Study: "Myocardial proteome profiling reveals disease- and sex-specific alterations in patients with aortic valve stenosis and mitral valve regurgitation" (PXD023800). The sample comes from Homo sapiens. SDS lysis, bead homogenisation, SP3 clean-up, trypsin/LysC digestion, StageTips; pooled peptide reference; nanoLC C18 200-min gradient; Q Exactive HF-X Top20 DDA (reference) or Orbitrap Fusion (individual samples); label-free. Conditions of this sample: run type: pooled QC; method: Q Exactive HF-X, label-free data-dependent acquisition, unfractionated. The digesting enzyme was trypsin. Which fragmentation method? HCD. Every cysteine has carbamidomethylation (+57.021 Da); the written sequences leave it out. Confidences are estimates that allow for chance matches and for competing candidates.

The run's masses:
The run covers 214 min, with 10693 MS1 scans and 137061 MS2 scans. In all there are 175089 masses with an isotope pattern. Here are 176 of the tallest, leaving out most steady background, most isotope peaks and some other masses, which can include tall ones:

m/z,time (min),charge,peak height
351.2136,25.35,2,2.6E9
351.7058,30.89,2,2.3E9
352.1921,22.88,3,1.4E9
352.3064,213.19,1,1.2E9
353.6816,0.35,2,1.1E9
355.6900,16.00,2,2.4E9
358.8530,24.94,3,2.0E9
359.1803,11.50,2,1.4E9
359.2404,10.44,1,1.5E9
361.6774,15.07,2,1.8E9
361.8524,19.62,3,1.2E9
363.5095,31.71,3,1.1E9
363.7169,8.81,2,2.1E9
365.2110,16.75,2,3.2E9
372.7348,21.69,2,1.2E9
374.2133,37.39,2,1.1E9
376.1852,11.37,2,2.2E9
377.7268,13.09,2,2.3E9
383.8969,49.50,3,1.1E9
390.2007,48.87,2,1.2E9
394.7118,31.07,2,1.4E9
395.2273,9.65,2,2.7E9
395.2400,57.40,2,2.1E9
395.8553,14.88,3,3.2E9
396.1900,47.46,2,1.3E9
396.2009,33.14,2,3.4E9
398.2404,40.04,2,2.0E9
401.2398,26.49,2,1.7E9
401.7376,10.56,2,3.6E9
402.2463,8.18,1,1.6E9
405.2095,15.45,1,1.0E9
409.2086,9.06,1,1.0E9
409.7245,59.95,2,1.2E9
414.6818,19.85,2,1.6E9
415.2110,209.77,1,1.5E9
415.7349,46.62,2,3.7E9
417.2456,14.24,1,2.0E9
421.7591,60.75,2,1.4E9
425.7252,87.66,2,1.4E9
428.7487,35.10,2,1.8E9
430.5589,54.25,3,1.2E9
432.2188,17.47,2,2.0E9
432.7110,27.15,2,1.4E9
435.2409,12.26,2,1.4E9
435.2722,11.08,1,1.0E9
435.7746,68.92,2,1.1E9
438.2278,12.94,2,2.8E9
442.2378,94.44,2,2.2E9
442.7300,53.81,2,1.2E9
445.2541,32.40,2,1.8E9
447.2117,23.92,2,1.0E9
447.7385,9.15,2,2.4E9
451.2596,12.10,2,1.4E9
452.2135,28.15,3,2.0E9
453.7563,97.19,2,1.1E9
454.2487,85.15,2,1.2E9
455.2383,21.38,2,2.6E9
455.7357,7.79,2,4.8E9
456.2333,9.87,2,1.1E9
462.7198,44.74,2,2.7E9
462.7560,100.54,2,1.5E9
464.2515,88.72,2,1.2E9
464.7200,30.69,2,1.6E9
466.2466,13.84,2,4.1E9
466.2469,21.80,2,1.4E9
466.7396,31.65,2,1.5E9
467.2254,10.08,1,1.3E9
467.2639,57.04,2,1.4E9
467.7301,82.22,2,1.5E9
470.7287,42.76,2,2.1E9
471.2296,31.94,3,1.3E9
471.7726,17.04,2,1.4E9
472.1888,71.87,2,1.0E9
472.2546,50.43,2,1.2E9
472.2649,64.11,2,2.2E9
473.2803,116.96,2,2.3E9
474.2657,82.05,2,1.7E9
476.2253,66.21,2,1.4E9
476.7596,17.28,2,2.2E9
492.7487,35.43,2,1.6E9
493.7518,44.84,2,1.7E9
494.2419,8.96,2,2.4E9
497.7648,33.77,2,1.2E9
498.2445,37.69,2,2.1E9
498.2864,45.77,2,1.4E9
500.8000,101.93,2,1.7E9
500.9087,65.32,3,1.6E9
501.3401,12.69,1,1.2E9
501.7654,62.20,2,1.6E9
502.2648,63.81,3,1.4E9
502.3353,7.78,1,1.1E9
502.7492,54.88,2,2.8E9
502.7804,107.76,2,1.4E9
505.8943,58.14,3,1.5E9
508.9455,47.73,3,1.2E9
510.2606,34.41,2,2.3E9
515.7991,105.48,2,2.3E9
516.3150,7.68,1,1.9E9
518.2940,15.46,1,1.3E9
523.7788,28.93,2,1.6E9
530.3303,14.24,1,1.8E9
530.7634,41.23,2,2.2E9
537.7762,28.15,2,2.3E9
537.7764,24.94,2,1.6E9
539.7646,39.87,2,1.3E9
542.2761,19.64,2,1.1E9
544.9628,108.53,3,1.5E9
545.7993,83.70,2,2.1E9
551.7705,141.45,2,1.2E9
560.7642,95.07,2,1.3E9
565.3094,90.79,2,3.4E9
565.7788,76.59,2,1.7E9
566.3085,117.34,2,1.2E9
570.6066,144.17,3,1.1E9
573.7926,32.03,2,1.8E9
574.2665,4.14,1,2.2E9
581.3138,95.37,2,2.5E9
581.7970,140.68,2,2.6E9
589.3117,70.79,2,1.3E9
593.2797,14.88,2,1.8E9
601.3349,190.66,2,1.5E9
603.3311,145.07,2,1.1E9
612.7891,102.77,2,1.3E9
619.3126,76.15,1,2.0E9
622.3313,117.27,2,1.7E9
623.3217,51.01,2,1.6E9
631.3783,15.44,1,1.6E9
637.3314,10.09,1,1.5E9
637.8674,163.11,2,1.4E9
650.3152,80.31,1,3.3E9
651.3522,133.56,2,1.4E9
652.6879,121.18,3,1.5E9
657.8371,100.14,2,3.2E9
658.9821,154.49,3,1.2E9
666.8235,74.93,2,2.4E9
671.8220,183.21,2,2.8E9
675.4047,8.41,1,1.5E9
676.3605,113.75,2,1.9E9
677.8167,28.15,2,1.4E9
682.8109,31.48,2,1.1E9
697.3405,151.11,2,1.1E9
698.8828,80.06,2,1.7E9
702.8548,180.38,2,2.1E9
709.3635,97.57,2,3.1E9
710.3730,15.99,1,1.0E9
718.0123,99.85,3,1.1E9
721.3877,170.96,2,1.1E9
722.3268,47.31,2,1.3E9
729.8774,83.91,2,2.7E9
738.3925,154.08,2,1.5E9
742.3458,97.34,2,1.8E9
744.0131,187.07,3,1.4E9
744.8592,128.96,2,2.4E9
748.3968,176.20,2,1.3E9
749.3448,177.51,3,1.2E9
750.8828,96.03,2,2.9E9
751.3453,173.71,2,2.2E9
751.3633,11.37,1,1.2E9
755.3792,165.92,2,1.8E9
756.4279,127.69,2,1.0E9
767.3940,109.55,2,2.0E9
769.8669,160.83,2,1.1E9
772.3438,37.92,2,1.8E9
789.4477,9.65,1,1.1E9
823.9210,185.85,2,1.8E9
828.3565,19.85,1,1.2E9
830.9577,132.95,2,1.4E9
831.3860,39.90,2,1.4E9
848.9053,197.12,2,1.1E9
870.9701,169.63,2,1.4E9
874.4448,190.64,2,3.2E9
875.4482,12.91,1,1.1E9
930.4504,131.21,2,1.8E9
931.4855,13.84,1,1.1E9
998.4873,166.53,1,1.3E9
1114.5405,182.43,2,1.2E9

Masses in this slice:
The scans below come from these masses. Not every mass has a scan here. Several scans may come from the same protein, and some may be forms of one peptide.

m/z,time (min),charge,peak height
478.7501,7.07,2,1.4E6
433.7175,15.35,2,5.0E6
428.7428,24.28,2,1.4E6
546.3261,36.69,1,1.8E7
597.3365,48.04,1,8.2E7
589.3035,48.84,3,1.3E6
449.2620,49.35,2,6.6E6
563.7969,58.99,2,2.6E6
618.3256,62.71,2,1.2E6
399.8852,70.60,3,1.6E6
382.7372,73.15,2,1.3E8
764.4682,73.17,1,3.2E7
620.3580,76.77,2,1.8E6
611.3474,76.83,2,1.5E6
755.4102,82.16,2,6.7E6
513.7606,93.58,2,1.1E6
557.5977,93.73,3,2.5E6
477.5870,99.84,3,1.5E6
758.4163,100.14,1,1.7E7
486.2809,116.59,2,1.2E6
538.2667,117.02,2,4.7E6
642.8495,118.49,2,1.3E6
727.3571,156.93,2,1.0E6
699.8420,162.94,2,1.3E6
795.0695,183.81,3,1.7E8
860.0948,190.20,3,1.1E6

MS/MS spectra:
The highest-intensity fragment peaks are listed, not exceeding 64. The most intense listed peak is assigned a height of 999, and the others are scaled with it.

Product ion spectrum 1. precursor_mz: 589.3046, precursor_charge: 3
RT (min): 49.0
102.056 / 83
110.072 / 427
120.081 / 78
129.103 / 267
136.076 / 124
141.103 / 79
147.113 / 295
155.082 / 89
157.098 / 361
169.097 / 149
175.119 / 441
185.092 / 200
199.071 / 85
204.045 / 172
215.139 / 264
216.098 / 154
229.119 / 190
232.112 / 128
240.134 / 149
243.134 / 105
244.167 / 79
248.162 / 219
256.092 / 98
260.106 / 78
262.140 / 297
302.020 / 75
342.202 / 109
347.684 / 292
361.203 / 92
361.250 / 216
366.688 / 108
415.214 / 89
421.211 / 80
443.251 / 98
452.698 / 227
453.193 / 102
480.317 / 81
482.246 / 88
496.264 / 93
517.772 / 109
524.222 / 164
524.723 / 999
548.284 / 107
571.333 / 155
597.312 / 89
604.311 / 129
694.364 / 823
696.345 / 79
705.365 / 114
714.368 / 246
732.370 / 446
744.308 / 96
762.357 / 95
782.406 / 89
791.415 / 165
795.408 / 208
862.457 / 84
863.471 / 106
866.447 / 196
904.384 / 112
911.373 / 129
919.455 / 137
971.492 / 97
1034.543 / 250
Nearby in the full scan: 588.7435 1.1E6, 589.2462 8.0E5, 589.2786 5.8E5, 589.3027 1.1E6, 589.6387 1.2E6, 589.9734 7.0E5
Suggested sequence: SPPGPPAQPAATPTSPHR
Est. probability: 99%
Other possibilities: n/a
Protein: Striated muscle preferentially expressed protein kinase (SPEG, Q15772)
Marked peaks: 110.072 (imm H) | 141.103 (int PA-28) | 155.082 (int PG) | 157.098 (a2) | 169.097 (int PA) | 175.119 (y1) | 185.092 (b2) | 240.134 (int PAA) | 347.684 (y6^2) | 496.264 (y4) | 517.772 (y10^2) | 548.284 (int PGPPAQ) | 597.312 (y5) | 604.311 (b7) | 694.364 (y6) | 705.365 (y14-18^2) | 714.368 (y14^2) | 732.370 (b8) | 782.406 (y16-18^2) | 791.415 (y16^2) | 795.408 (y7) | 866.447 (y8) | 971.492 (b11) | 1034.543 (y10)

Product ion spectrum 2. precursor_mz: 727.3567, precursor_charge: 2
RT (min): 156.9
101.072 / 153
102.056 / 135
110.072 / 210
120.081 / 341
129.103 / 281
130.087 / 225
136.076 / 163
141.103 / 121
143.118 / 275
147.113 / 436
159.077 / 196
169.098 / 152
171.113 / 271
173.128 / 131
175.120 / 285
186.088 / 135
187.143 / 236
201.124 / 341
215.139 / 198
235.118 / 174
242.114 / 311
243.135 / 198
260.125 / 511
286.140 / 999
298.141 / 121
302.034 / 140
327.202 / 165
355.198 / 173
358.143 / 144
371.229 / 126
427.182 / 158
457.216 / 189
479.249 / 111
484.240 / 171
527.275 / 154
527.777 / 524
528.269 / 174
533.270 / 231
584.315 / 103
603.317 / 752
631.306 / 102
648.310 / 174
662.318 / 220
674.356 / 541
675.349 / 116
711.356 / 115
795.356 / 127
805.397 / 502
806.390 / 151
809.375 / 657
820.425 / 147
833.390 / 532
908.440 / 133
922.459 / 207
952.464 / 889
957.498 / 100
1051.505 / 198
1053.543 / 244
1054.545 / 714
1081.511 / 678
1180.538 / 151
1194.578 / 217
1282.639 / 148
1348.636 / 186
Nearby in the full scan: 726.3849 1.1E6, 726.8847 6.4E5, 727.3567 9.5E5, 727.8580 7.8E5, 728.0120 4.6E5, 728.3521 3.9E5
Suggested sequence: TGTLEFMAPEMVK
Est. probability: 99%
Other possibilities: n/a
Protein: Striated muscle preferentially expressed protein kinase (SPEG, Q15772)
Marked peaks: 102.056 (imm E) | 120.081 (imm F) | 129.103 (y1-18) | 130.087 (y1-17) | 147.113 (y1) | 159.077 (b2) | 242.114 (b3-18) | 260.125 (b3) | 298.141 (int APE) | 355.198 (b4-18) | 358.143 (int PEM) | 484.240 (b5-18) | 603.317 (y5) | 631.306 (b6-18) | 674.356 (y6) | 805.397 (y7) | 833.390 (b8-18) | 952.464 (y8) | 1081.511 (y9)
Likely also present: GHPDLQGQPAEEIFESVGDR [z=3] - 175.120 (y1) | 533.270 (y5) | 648.310 (b6) | 809.375 (y7) | 922.459 (y8) | 1051.505 (y9) | 1348.636 (y12)

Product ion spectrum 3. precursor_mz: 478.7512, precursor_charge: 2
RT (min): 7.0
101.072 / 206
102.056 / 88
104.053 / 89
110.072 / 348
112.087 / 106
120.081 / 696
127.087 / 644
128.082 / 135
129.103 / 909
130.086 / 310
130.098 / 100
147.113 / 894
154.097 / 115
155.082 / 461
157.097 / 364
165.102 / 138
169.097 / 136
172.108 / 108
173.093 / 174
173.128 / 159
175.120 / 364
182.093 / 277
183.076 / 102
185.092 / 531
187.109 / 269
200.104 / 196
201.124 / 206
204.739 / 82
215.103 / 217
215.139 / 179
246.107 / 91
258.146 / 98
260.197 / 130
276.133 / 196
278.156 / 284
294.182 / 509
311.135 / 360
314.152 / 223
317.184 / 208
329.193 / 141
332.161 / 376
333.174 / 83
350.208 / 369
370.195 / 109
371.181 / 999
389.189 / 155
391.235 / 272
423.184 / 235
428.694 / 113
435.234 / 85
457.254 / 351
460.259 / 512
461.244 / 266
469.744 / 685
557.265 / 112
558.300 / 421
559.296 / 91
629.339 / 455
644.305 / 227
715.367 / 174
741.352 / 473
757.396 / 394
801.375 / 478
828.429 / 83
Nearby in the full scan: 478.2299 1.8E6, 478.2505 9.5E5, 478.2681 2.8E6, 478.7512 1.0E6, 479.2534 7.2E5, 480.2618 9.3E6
Suggested sequence: QAQATGAGPR
Est. probability: 99%
Other possibilities: n/a
Protein: Striated muscle preferentially expressed protein kinase (SPEG, Q15772)
Marked peaks: 101.072 (a1) | 112.087 (imm R-17) | 172.108 (a2) | 175.120 (y1) | 182.093 (b2-18) | 183.076 (b2-17) | 200.104 (b2) | 311.135 (b3-17) | 329.193 (y3) | 370.195 (y8-18^2) | 457.254 (y5) | 469.744 (parent-18^2) | 557.265 (b6) | 558.300 (y6) | 629.339 (y7) | 757.396 (y8) | 828.429 (y9)

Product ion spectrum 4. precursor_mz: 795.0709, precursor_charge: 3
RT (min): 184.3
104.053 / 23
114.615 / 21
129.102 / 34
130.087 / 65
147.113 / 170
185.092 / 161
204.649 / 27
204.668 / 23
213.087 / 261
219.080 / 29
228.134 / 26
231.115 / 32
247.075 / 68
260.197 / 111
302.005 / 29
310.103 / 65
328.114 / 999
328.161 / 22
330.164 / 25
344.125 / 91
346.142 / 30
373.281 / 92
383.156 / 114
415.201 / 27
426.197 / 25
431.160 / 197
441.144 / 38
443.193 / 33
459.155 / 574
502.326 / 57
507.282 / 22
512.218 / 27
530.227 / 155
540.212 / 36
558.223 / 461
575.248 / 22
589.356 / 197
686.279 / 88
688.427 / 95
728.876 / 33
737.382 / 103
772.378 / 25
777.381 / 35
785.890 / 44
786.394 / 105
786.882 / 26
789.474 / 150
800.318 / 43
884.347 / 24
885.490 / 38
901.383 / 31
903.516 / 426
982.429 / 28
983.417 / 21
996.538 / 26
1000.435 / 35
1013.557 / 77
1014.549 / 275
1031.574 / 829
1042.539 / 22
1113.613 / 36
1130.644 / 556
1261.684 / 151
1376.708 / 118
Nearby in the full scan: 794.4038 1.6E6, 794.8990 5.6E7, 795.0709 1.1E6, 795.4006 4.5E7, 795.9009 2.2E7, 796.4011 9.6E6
Suggested sequence: unidentified

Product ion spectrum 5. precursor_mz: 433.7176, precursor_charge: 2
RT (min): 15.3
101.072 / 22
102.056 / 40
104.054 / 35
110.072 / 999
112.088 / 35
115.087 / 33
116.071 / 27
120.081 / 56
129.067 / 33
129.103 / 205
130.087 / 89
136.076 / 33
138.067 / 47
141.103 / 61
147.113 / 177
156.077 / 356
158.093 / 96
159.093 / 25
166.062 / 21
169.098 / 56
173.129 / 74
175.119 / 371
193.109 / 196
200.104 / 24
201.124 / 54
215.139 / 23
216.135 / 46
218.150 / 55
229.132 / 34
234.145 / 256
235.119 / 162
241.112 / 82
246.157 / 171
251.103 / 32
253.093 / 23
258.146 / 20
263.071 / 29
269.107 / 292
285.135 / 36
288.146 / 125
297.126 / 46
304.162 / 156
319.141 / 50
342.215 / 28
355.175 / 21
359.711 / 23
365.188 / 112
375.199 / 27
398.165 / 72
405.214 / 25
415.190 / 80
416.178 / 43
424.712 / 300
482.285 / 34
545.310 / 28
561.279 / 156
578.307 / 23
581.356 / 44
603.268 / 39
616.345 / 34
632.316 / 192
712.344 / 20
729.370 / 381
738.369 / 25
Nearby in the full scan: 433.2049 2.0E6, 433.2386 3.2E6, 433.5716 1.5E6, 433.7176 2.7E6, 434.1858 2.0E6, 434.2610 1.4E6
Suggested sequence: HPAWEAR
Est. probability: 99%
Other possibilities: n/a
Protein: Striated muscle preferentially expressed protein kinase (SPEG, Q15772)
Marked peaks: 102.056 (imm E) | 110.072 (imm H) | 112.088 (imm R-17) | 141.103 (int PA-28) | 158.093 (y1-17) | 159.093 (imm W) | 169.098 (int PA) | 175.119 (y1) | 229.132 (y2-17) | 235.119 (b2) | 246.157 (y2) | 288.146 (b3-18) | 355.175 (int PAW) | 365.188 (y6^2) | 375.199 (y3) | 424.712 (parent-18^2) | 561.279 (y4) | 603.268 (b5-18) | 632.316 (y5) | 712.344 (y6-17) | 729.370 (y6)

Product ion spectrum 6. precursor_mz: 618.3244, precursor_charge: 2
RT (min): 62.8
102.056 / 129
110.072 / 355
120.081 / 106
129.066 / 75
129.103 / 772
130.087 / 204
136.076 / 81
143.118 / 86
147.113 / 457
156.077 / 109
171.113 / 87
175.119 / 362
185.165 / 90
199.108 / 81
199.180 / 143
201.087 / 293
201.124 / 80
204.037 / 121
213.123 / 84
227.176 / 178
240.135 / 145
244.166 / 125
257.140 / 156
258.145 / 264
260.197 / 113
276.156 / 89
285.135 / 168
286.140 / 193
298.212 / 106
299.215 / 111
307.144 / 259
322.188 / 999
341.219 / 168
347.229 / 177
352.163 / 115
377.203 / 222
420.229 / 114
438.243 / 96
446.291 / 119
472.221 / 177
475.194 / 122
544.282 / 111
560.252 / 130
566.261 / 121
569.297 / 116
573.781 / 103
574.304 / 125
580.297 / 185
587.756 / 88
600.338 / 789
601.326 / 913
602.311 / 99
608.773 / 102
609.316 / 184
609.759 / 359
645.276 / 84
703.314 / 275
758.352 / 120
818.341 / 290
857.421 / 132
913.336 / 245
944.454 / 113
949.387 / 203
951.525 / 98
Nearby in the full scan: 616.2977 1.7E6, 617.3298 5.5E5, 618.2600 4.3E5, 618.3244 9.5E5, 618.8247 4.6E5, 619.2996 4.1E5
Suggested sequence: no confident match

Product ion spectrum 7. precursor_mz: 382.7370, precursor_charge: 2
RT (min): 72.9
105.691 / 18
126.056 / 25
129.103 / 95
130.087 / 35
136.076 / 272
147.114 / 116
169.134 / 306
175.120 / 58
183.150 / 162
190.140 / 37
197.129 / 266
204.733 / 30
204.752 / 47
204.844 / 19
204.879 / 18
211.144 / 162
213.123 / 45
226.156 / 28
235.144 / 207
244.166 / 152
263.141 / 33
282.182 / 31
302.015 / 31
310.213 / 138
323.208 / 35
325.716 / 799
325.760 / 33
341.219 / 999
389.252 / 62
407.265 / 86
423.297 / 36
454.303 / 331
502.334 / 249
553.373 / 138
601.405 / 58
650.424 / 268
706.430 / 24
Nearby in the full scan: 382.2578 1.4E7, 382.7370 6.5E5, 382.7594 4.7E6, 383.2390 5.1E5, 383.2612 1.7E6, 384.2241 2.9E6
Suggested sequence: VPNLPPK
Est. probability: 85%
Other possibilities: n/a
Protein: Thrombospondin-type laminin G domain and EAR repeat-containing protein (TSPEAR, Q8WU66)
Marked peaks: 129.103 (y1-18) | 130.087 (y1-17) | 147.114 (y1) | 169.134 (a2) | 183.150 (int LP-28) | 197.129 (b2) | 211.144 (int LP) | 226.156 (y2-18) | 244.166 (y2) | 323.208 (y3-18) | 341.219 (y3) | 454.303 (y4)

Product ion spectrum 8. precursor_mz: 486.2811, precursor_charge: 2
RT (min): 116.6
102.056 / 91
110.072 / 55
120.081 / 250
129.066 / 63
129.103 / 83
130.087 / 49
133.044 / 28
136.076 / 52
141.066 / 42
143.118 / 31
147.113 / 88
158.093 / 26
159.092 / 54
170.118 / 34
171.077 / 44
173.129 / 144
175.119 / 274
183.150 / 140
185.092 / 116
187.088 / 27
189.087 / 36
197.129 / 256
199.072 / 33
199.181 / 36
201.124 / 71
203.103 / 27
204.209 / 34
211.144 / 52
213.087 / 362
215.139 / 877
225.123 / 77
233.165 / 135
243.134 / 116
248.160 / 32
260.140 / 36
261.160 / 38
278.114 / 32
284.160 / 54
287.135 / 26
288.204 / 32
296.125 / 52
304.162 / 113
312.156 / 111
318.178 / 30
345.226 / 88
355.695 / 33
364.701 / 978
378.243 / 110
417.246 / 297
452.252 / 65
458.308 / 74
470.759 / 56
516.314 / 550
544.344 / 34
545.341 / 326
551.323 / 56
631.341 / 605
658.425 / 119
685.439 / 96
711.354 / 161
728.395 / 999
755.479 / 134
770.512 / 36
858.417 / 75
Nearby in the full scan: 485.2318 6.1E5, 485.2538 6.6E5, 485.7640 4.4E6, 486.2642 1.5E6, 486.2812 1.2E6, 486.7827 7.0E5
Suggested sequence: ESPLSLGLR
Est. probability: 99%
Other possibilities: n/a
Protein: Striated muscle preferentially expressed protein kinase (SPEG, Q15772)
Marked peaks: 102.056 (a1) | 158.093 (y1-17) | 175.119 (y1) | 189.087 (a2) | 199.072 (b2-18) | 288.204 (y2) | 296.125 (b3-18) | 345.226 (y3) | 378.243 (y7^2) | 458.308 (y4) | 545.341 (y5) | 658.425 (y6) | 755.479 (y7)
Likely also present: ELPDVLER [z=2] - 243.134 (b2) | 304.162 (y2) | 417.246 (y3) | 516.314 (y4) | 631.341 (y5) | 728.395 (y6)

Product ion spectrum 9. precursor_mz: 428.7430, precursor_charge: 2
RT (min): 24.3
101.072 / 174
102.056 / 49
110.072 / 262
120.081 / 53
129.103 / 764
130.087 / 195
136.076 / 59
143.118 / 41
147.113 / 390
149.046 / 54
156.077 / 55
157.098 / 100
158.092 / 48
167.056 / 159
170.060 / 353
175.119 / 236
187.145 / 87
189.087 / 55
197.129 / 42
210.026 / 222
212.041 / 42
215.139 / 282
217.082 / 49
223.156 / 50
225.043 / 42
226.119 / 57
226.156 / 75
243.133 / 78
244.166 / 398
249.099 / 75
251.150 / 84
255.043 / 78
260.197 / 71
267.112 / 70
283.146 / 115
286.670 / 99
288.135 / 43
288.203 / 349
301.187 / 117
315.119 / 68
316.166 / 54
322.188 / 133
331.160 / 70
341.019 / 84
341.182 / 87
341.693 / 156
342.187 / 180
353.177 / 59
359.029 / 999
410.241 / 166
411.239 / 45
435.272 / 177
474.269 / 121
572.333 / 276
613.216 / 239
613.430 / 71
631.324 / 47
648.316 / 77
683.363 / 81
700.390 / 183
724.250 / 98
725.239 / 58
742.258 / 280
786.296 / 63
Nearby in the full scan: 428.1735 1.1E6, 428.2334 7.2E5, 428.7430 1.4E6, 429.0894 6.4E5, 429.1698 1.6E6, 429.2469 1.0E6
Suggested sequence: GVQHIFR
Est. probability: 98%
Other possibilities: n/a
Protein: Striated muscle preferentially expressed protein kinase (SPEG, Q15772)
Marked peaks: 101.072 (imm Q) | 110.072 (imm H) | 120.081 (imm F) | 129.103 (a2) | 157.098 (b2) | 158.092 (y1-17) | 175.119 (y1) | 286.670 (y4^2) | 322.188 (y2) | 342.187 (y5-17^2) | 435.272 (y3) | 572.333 (y4) | 683.363 (y5-17) | 700.390 (y5)

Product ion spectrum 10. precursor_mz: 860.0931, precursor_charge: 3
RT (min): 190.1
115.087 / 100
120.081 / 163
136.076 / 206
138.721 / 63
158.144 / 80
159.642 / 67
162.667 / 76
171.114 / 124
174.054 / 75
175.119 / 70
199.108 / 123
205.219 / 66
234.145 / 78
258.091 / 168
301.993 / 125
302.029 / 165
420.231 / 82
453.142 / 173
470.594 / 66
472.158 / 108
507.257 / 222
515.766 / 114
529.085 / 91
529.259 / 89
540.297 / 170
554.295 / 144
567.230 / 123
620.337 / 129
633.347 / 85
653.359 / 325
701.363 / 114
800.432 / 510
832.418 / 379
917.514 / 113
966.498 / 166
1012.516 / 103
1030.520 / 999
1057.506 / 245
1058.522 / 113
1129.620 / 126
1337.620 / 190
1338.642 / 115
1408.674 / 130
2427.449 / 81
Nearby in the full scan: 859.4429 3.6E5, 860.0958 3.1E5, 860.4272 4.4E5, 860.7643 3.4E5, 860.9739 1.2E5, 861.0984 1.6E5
Suggested sequence: VPAGSAAVFPCIASGYPTPDISWSK
Est. probability: 98%
Other possibilities: n/a
Protein: Basement membrane-specific heparan sulfate proteoglycan core protein (HSPG2, P98160)
Marked peaks: 120.081 (imm F) | 136.076 (imm Y) | 171.114 (int AV) | 199.108 (int PT) | 234.145 (y2) | 258.091 (int PC) | 420.231 (y3) | 507.257 (y4) | 515.766 (y9^2) | 554.295 (b7) | 620.337 (y5) | 653.359 (b8) | 800.432 (b9) | 832.418 (y7) | 1012.516 (y9-18) | 1030.520 (y9) | 1057.506 (b11) | 1337.620 (y12) | 1408.674 (y13)

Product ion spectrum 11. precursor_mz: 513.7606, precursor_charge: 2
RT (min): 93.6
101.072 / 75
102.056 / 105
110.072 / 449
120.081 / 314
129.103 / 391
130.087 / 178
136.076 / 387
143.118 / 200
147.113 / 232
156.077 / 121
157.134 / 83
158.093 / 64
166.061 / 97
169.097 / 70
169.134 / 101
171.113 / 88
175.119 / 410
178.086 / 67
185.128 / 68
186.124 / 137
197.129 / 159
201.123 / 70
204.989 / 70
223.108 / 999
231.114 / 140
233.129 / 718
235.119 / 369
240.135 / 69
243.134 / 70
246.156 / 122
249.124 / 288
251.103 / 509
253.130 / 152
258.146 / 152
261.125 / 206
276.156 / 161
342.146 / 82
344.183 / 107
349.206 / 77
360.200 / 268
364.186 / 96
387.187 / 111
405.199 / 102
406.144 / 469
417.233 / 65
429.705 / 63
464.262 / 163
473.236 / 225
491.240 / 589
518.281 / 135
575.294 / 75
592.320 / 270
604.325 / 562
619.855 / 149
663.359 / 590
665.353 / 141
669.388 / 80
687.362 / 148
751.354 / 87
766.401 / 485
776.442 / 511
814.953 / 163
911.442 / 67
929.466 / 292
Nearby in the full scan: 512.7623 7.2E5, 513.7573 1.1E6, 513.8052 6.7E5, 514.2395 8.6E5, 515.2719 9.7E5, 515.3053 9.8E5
Suggested sequence: PYTFLEEK
Est. probability: 99%
Other possibilities: n/a
Protein: Striated muscle preferentially expressed protein kinase (SPEG, Q15772)
Marked peaks: 102.056 (imm E) | 120.081 (imm F) | 129.103 (y1-18) | 130.087 (y1-17) | 136.076 (imm Y) | 147.113 (y1) | 233.129 (a2) | 258.146 (y2-18) | 261.125 (b2) | 276.156 (y2) | 387.187 (y3-18) | 405.199 (y3) | 518.281 (y4) | 665.353 (y5) | 766.401 (y6) | 929.466 (y7)

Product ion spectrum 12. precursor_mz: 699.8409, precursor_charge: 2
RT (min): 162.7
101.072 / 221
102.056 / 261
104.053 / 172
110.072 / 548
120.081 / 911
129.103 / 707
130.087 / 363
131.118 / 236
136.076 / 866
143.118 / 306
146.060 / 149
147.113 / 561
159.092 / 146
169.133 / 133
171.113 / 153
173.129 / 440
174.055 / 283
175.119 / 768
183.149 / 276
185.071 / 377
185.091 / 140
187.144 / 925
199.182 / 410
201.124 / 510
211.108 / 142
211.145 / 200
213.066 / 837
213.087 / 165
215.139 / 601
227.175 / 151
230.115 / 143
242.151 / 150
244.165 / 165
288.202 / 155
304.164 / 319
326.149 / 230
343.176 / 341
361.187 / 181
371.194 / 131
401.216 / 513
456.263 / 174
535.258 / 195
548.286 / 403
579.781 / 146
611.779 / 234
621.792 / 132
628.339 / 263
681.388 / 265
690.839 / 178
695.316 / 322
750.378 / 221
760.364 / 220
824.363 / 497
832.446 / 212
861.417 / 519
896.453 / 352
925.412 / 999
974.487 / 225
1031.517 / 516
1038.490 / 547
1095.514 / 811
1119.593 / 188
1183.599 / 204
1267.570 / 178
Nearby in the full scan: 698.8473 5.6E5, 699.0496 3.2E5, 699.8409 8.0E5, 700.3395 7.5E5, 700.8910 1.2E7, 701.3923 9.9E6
Suggested sequence: LW[+3.9949]GLTEM[+15.9949]FPER
Est. probability: 90%
Other possibilities: n/a
Protein: Mitochondrial import receptor subunit TOM22 homolog (TOMM22, Q9NS69)
Marked peaks: 102.056 (imm E) | 104.053 (imm M) | 120.081 (imm F) | 159.092 (imm W) | 175.119 (y1) | 304.164 (b2) | 343.176 (b3-18) | 361.187 (b3) | 401.216 (y3) | 456.263 (b4-18) | 548.286 (y4) | 690.839 (parent-18^2) | 695.316 (y5) | 760.364 (y6-64) | 824.363 (y6) | 861.417 (y7-64) | 925.412 (y7) | 1031.517 (y9-64) | 1038.490 (y8) | 1095.514 (b9) | 1267.570 (y10-18)

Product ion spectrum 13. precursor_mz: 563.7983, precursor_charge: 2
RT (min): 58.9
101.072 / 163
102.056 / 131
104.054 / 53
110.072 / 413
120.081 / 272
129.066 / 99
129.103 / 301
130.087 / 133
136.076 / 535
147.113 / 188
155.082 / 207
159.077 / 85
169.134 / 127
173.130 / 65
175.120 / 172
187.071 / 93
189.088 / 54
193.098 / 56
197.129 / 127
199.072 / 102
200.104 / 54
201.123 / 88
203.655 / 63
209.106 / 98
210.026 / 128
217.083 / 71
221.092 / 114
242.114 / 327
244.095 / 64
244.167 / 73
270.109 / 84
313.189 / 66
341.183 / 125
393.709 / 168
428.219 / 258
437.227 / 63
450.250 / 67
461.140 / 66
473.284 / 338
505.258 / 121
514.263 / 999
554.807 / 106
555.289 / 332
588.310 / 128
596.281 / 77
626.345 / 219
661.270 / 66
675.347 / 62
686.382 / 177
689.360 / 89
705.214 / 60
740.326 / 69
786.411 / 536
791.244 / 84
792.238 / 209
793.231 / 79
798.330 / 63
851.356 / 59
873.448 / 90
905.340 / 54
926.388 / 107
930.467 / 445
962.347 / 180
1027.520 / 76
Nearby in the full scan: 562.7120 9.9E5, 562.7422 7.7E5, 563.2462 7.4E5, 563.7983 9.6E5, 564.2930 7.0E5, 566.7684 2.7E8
Suggested sequence: VPGSPTN[+0.9840]LANR
Est. probability: 95%
Other possibilities: n/a
Protein: Basement membrane-specific heparan sulfate proteoglycan core protein (HSPG2, P98160)
Marked peaks: 155.082 (int PG) | 169.134 (a2) | 175.120 (y1) | 189.088 (int TN[+0.9840]-28) | 197.129 (b2) | 199.072 (int TN[+0.9840]-18) | 217.083 (int TN[+0.9840]) | 242.114 (int PGS) | 313.189 (a4) | 341.183 (b4) | 393.709 (y7^2) | 428.219 (y8-18^2) | 437.227 (y8^2) | 473.284 (y4) | 505.258 (y10-18^2) | 514.263 (y10^2) | 555.289 (parent-17^2) | 588.310 (y5) | 689.360 (y6) | 786.411 (y7) | 873.448 (y8) | 930.467 (y9) | 1027.520 (y10)

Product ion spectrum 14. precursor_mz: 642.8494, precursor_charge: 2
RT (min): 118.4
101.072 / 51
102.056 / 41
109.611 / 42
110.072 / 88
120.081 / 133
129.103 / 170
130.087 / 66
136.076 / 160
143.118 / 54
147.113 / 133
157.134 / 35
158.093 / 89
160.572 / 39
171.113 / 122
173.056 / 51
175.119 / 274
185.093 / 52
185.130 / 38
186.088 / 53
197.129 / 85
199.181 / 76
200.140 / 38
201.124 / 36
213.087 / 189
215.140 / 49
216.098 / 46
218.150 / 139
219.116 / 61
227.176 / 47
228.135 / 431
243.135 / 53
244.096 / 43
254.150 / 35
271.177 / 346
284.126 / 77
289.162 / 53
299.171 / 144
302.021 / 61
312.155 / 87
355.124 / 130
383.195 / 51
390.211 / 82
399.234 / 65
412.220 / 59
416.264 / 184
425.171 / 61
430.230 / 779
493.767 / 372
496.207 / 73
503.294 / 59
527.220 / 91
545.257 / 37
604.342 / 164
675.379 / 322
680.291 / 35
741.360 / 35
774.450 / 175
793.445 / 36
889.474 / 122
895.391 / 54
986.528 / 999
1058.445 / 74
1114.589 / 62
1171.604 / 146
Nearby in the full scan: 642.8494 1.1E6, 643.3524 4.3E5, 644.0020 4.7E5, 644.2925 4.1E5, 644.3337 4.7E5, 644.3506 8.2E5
Suggested sequence: IGGAPDVATLTGGR
Est. probability: 99%
Other possibilities: n/a
Protein: Basement membrane-specific heparan sulfate proteoglycan core protein (HSPG2, P98160)
Marked peaks: 143.118 (a2) | 158.093 (y1-17) | 171.113 (b2) | 175.119 (y1) | 185.093 (int PD-28) | 186.088 (int GGA) | 197.129 (int TL-18) | 200.140 (a3) | 213.087 (int PD) | 215.140 (int TL) | 216.098 (int TGG) | 228.135 (b3) | 271.177 (a4) | 284.126 (int APD) | 289.162 (y3) | 299.171 (b4) | 312.155 (int PDV) | 383.195 (int APDV) | 390.211 (y4) | 493.767 (y10^2) | 503.294 (y5) | 604.342 (y6) | 675.379 (y7) | 774.450 (y8) | 889.474 (y9) | 986.528 (y10) | 1114.589 (y12) | 1171.604 (y13)

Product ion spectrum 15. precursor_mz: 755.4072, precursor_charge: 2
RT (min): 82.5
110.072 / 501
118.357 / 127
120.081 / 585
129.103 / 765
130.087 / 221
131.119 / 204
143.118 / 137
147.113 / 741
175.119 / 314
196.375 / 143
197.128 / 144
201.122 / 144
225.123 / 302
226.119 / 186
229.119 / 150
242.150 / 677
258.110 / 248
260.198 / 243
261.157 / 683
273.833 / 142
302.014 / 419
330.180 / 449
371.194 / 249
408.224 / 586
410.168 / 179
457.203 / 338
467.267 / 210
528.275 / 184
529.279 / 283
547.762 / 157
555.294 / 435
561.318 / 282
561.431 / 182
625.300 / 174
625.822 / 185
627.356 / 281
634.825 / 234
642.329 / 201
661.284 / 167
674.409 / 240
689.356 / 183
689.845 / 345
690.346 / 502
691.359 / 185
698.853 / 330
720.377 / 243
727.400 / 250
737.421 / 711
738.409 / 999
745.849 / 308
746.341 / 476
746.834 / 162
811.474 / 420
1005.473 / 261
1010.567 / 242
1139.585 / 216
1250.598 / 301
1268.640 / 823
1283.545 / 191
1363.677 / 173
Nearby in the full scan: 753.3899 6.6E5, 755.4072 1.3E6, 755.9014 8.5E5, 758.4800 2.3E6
Suggested sequence: IQEEAQHLTEAIK
Est. probability: 90%
Other possibilities: n/a
Protein: Cytochrome P450 2J2 (CYP2J2, P51589)
Marked peaks: 110.072 (imm H) | 129.103 (y1-18) | 130.087 (y1-17) | 147.113 (y1) | 225.123 (b2-17) | 242.150 (b2) | 260.198 (y2) | 371.194 (b3) | 561.318 (y5) | 625.822 (y11-18^2) | 634.825 (y11^2) | 674.409 (y6) | 689.845 (y12-18^2) | 690.346 (y12-17^2) | 698.853 (y12^2) | 811.474 (y7) | 1010.567 (y9) | 1139.585 (y10) | 1250.598 (b11) | 1268.640 (y11) | 1363.677 (b12)

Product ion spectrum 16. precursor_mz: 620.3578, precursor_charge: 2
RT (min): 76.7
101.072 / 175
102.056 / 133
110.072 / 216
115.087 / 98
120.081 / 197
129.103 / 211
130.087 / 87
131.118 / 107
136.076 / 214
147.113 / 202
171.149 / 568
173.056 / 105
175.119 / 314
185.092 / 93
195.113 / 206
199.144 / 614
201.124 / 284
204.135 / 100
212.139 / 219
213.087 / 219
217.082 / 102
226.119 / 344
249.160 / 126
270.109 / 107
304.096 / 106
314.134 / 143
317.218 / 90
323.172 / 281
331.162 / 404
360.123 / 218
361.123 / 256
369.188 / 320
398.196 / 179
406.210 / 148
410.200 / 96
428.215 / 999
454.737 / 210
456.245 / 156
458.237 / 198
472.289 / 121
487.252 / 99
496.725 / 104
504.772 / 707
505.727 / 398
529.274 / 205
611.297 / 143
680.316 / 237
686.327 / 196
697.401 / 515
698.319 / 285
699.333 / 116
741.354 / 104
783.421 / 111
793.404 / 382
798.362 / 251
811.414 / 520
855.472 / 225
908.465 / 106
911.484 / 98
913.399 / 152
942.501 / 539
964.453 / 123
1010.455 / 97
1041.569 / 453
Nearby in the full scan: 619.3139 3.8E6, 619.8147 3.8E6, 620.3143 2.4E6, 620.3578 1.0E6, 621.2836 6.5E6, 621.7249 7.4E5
Suggested sequence: VVVSGTPQPSLR
Est. probability: 99%
Other possibilities: n/a
Protein: Striated muscle preferentially expressed protein kinase (SPEG, Q15772)
Marked peaks: 101.072 (imm Q) | 171.149 (a2) | 175.119 (y1) | 199.144 (b2) | 323.172 (int PQP) | 472.289 (y4) | 697.401 (y6) | 855.472 (y8) | 942.501 (y9) | 1041.569 (y10)

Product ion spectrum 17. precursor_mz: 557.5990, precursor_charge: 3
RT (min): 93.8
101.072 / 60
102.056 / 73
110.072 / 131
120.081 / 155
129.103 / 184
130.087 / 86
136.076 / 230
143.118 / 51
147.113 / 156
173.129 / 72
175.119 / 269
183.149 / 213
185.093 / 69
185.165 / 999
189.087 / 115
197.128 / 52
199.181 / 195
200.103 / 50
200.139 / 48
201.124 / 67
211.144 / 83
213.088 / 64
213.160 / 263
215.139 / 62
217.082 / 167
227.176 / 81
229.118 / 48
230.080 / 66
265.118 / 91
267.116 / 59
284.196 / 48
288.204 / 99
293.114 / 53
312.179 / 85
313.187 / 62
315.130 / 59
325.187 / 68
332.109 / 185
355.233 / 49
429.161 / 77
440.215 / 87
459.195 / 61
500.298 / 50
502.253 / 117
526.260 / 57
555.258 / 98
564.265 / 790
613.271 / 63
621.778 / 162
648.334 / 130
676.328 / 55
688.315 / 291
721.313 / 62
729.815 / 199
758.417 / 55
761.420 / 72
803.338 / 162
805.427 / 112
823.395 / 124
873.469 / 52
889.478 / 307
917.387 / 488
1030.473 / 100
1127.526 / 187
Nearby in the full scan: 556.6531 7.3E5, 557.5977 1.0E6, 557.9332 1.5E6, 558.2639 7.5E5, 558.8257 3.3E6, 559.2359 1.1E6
Suggested sequence: LVSEDPINDGEW[+3.9949]HR
Est. probability: 90%
Other possibilities: n/a
Protein: Basement membrane-specific heparan sulfate proteoglycan core protein (HSPG2, P98160)
Marked peaks: 102.056 (imm E) | 110.072 (imm H) | 175.119 (y1) | 183.149 (int PI-28) | 185.093 (int DP-28) | 185.165 (a2) | 189.087 (int SE-28) | 211.144 (int PI) | 213.088 (int DP) | 213.160 (b2) | 217.082 (int SE) | 230.080 (int ND) | 312.179 (y2) | 325.187 (int PIN) | 332.109 (int SED) | 429.161 (int SEDP) | 440.215 (int DPIN) | 459.195 (y7^2) | 502.253 (y3) | 555.258 (y9-18^2) | 564.265 (y9^2) | 613.271 (y10-17^2) | 621.778 (y10^2) | 688.315 (y5) | 729.815 (y12^2) | 803.338 (y6) | 917.387 (y7) | 1030.473 (y8) | 1127.526 (y9)

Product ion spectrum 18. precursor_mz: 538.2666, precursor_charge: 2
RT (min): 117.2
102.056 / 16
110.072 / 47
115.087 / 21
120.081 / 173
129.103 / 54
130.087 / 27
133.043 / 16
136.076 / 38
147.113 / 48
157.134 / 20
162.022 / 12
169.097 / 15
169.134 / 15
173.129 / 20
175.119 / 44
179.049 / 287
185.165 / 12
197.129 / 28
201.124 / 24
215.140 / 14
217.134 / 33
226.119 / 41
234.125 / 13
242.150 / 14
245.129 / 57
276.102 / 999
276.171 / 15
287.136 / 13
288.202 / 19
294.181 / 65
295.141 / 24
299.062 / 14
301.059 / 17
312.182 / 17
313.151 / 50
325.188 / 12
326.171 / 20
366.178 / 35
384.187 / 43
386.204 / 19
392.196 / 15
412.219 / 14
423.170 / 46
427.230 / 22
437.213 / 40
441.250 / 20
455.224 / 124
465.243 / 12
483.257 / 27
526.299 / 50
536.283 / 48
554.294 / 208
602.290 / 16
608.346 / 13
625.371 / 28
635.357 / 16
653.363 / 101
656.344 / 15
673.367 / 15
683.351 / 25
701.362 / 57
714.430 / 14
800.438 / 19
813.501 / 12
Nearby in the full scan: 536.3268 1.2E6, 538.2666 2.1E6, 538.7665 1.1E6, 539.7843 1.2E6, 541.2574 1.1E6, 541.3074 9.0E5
Relative to scan 10, the neutral mass is about 1502.74 Da lighter. Shared peaks include scan 10's b7, b8 and b9.
Suggested sequence: VPAGSAAVFPC
Est. probability: 99%
Other possibilities: n/a
Protein: Basement membrane-specific heparan sulfate proteoglycan core protein (HSPG2, P98160)
Marked peaks: 120.081 (imm F) | 133.043 (imm C(cam)) | 169.097 (int PA) | 169.134 (a2) | 179.049 (y1) | 197.129 (b2) | 217.134 (int FP-28) | 226.119 (int PAG) | 242.150 (int AAV) | 245.129 (int FP) | 276.102 (y2) | 287.136 (int AGSA) | 313.151 (int PAGS) | 325.188 (b4) | 384.187 (int PAGSA) | 412.219 (b5) | 423.170 (y3) | 455.224 (int PAGSAA) | 465.243 (b6-18) | 483.257 (b6) | 526.299 (a7) | 536.283 (b7-18) | 554.294 (b7) | 625.371 (a8) | 635.357 (b8-18) | 653.363 (b8) | 800.438 (b9)

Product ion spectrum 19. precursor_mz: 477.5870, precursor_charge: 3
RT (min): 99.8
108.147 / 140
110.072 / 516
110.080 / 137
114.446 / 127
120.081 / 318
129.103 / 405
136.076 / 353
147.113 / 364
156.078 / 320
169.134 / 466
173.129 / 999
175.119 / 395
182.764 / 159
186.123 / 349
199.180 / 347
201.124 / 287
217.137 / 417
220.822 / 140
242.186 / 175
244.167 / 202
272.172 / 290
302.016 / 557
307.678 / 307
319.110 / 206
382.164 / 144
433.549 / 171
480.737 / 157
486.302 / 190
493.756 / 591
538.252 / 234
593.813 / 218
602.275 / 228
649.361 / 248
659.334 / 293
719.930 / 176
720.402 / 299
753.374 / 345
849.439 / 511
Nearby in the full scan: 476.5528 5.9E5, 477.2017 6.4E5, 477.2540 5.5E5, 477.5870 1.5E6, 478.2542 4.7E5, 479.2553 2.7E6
Suggested sequence: IMSLHEAYITPR
Est. probability: 99%
Other possibilities: n/a
Protein: Striated muscle preferentially expressed protein kinase (SPEG, Q15772)
Marked peaks: 110.072 (imm H) | 136.076 (imm Y) | 175.119 (y1) | 217.137 (a2) | 272.172 (y2) | 486.302 (y4) | 493.756 (y8^2) | 593.813 (y10^2) | 649.361 (y5) | 659.334 (y11^2) | 720.402 (y6) | 849.439 (y7)

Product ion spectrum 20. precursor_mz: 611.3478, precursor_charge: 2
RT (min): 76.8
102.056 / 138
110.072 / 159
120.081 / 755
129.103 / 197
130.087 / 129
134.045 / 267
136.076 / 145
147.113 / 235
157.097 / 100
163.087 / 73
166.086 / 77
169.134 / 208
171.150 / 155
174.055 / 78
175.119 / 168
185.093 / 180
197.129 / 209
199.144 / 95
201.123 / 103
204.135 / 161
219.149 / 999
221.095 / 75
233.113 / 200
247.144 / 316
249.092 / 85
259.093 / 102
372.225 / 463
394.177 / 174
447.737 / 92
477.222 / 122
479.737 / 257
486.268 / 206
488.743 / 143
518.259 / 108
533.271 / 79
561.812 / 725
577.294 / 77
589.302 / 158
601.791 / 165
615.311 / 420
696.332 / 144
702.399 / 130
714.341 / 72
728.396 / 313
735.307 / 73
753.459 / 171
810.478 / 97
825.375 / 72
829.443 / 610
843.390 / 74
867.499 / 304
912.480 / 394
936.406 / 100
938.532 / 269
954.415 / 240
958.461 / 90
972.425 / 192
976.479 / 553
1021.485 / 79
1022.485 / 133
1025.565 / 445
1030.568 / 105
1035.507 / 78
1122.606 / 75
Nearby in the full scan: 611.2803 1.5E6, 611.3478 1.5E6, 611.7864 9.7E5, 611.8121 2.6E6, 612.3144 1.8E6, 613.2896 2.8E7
Suggested sequence: VPSAGGPPVLAEK
Est. probability: 99%
Other possibilities: n/a
Protein: Striated muscle preferentially expressed protein kinase (SPEG, Q15772)
Marked peaks: 102.056 (imm E) | 129.103 (y1-18) | 130.087 (y1-17) | 147.113 (y1) | 169.134 (a2) | 197.129 (b2) | 561.812 (y12^2) | 753.459 (y7) | 810.478 (y8) | 867.499 (y9) | 938.532 (y10) | 1025.565 (y11)
Likely also present: FVM[+15.9949]TIENPAGK [z=2] - 204.135 (y2) | 247.144 (b2) | 372.225 (y4) | 394.177 (b3) | 486.268 (y5) | 615.311 (y6) | 728.396 (y7) | 829.443 (y8) | 976.479 (y9)

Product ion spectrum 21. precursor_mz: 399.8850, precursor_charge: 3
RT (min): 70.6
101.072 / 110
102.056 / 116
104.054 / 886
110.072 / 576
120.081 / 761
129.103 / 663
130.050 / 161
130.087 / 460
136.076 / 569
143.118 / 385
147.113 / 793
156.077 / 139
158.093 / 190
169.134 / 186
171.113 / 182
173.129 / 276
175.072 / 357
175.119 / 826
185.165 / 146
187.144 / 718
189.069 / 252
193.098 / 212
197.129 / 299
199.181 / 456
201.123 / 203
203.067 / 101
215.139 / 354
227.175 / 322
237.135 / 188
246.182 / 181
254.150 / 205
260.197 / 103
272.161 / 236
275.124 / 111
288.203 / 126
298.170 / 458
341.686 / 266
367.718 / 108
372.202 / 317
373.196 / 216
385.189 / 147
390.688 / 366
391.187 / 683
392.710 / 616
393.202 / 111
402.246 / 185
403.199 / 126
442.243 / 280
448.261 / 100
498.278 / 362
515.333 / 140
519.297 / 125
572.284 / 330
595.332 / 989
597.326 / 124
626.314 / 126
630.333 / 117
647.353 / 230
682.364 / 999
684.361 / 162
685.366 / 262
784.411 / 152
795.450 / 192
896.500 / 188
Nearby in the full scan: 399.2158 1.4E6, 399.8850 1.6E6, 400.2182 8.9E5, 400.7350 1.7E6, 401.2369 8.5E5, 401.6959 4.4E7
Suggested sequence: MGITISPVSHR
Est. probability: 99%
Other possibilities: n/a
Protein: Cytochrome P450 2J2 (CYP2J2, P51589)
Marked peaks: 104.054 (imm M) | 110.072 (imm H) | 158.093 (y1-17) | 175.119 (y1) | 189.069 (b2) | 254.150 (int GIT-18) | 272.161 (int GIT) | 298.170 (y5^2) | 341.686 (y6^2) | 385.189 (b4-18) | 403.199 (b4) | 498.278 (y4) | 595.332 (y5) | 682.364 (y6) | 795.450 (y7) | 896.500 (y8)

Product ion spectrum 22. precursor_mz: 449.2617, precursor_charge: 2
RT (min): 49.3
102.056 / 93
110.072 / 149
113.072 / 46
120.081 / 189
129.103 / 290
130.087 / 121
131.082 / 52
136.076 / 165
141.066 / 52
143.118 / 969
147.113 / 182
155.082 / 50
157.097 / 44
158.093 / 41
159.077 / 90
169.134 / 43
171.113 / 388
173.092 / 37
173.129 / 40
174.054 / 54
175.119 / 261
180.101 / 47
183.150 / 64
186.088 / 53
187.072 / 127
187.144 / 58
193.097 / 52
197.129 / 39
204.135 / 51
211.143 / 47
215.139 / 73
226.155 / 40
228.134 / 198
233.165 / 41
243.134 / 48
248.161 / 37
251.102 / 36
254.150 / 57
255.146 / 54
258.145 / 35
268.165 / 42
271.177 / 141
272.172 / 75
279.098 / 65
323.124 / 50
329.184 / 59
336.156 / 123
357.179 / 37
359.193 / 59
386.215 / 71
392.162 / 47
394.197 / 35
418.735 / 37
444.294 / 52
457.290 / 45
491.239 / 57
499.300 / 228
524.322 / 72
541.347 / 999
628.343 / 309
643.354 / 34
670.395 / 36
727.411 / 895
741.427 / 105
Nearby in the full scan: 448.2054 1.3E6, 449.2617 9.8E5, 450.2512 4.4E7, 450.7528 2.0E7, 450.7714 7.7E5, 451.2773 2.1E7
Suggested sequence: AVGEPGLVR
Est. probability: 99%
Other possibilities: n/a
Protein: Striated muscle preferentially expressed protein kinase (SPEG, Q15772)
Marked peaks: 102.056 (imm E) | 129.103 (int VG-28) | 143.118 (a2) | 155.082 (int PG) | 157.097 (int VG) | 158.093 (y1-17) | 159.077 (int GE-28) | 171.113 (b2) | 175.119 (y1) | 187.072 (int GE) | 228.134 (b3) | 268.165 (int PGL) | 271.177 (y5^2) | 329.184 (a4) | 357.179 (b4) | 444.294 (y4) | 524.322 (y5-17) | 541.347 (y5) | 670.395 (y6) | 727.411 (y7)

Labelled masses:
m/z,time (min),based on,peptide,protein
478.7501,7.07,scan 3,QAQATGAGPR,SPEG
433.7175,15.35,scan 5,HPAWEAR,SPEG
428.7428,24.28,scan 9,GVQHIFR,SPEG
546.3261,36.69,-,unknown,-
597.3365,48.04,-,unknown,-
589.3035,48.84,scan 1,SPPGPPAQPAATPTSPHR,SPEG
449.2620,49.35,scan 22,AVGEPGLVR,SPEG
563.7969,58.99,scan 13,VPGSPTN[+0.9840]LANR,HSPG2
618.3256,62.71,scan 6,unknown,-
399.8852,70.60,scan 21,MGITISPVSHR,CYP2J2
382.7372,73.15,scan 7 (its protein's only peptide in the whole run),VPNLPPK,TSPEAR (rests on one peptide)
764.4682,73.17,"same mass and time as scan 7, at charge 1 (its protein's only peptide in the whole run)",VPNLPPK,TSPEAR (rests on one peptide)
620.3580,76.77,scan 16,VVVSGTPQPSLR,SPEG
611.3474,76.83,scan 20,VPSAGGPPVLAEK,SPEG
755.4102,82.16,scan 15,IQEEAQHLTEAIK,CYP2J2
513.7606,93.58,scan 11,PYTFLEEK,SPEG
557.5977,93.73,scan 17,LVSEDPINDGEW[+3.9949]HR,HSPG2
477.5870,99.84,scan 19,IMSLHEAYITPR,SPEG
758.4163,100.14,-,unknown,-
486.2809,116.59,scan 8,ESPLSLGLR,SPEG
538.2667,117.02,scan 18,VPAGSAAVFPC,HSPG2
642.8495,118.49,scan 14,IGGAPDVATLTGGR,HSPG2
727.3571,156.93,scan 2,TGTLEFMAPEMVK,SPEG
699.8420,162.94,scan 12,LW[+3.9949]GLTEM[+15.9949]FPER,TOMM22
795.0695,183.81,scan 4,unknown,-
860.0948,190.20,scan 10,VPAGSAAVFPCIASGYPTPDISWSK,HSPG2

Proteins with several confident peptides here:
- Scans 1, 2, 3, 5, 8, 9, 11, 16, 19, 20 and 22: 11 peptides of Striated muscle preferentially expressed protein kinase (SPEG, Q15772). These scans cover residues 64-75, 214-223, 320-337, 1352-1358, 2294-2306, 2342-2350, 2399-2407, 2426-2432, 2965-2972, 3022-3033 and 3122-3134 of its 3267 residues.
- Scans 10, 13, 14, 17 and 18: 5 peptides of Basement membrane-specific heparan sulfate proteoglycan core protein (HSPG2, P98160). These scans cover residues 3586-3610, 3709-3719, 4282-4295 and 4334-4347 of its 4391 residues.
- Scans 15 and 21: 2 peptides of Cytochrome P450 2J2 (CYP2J2, P51589). These scans cover residues 159-171 and 485-495 of its 502 residues.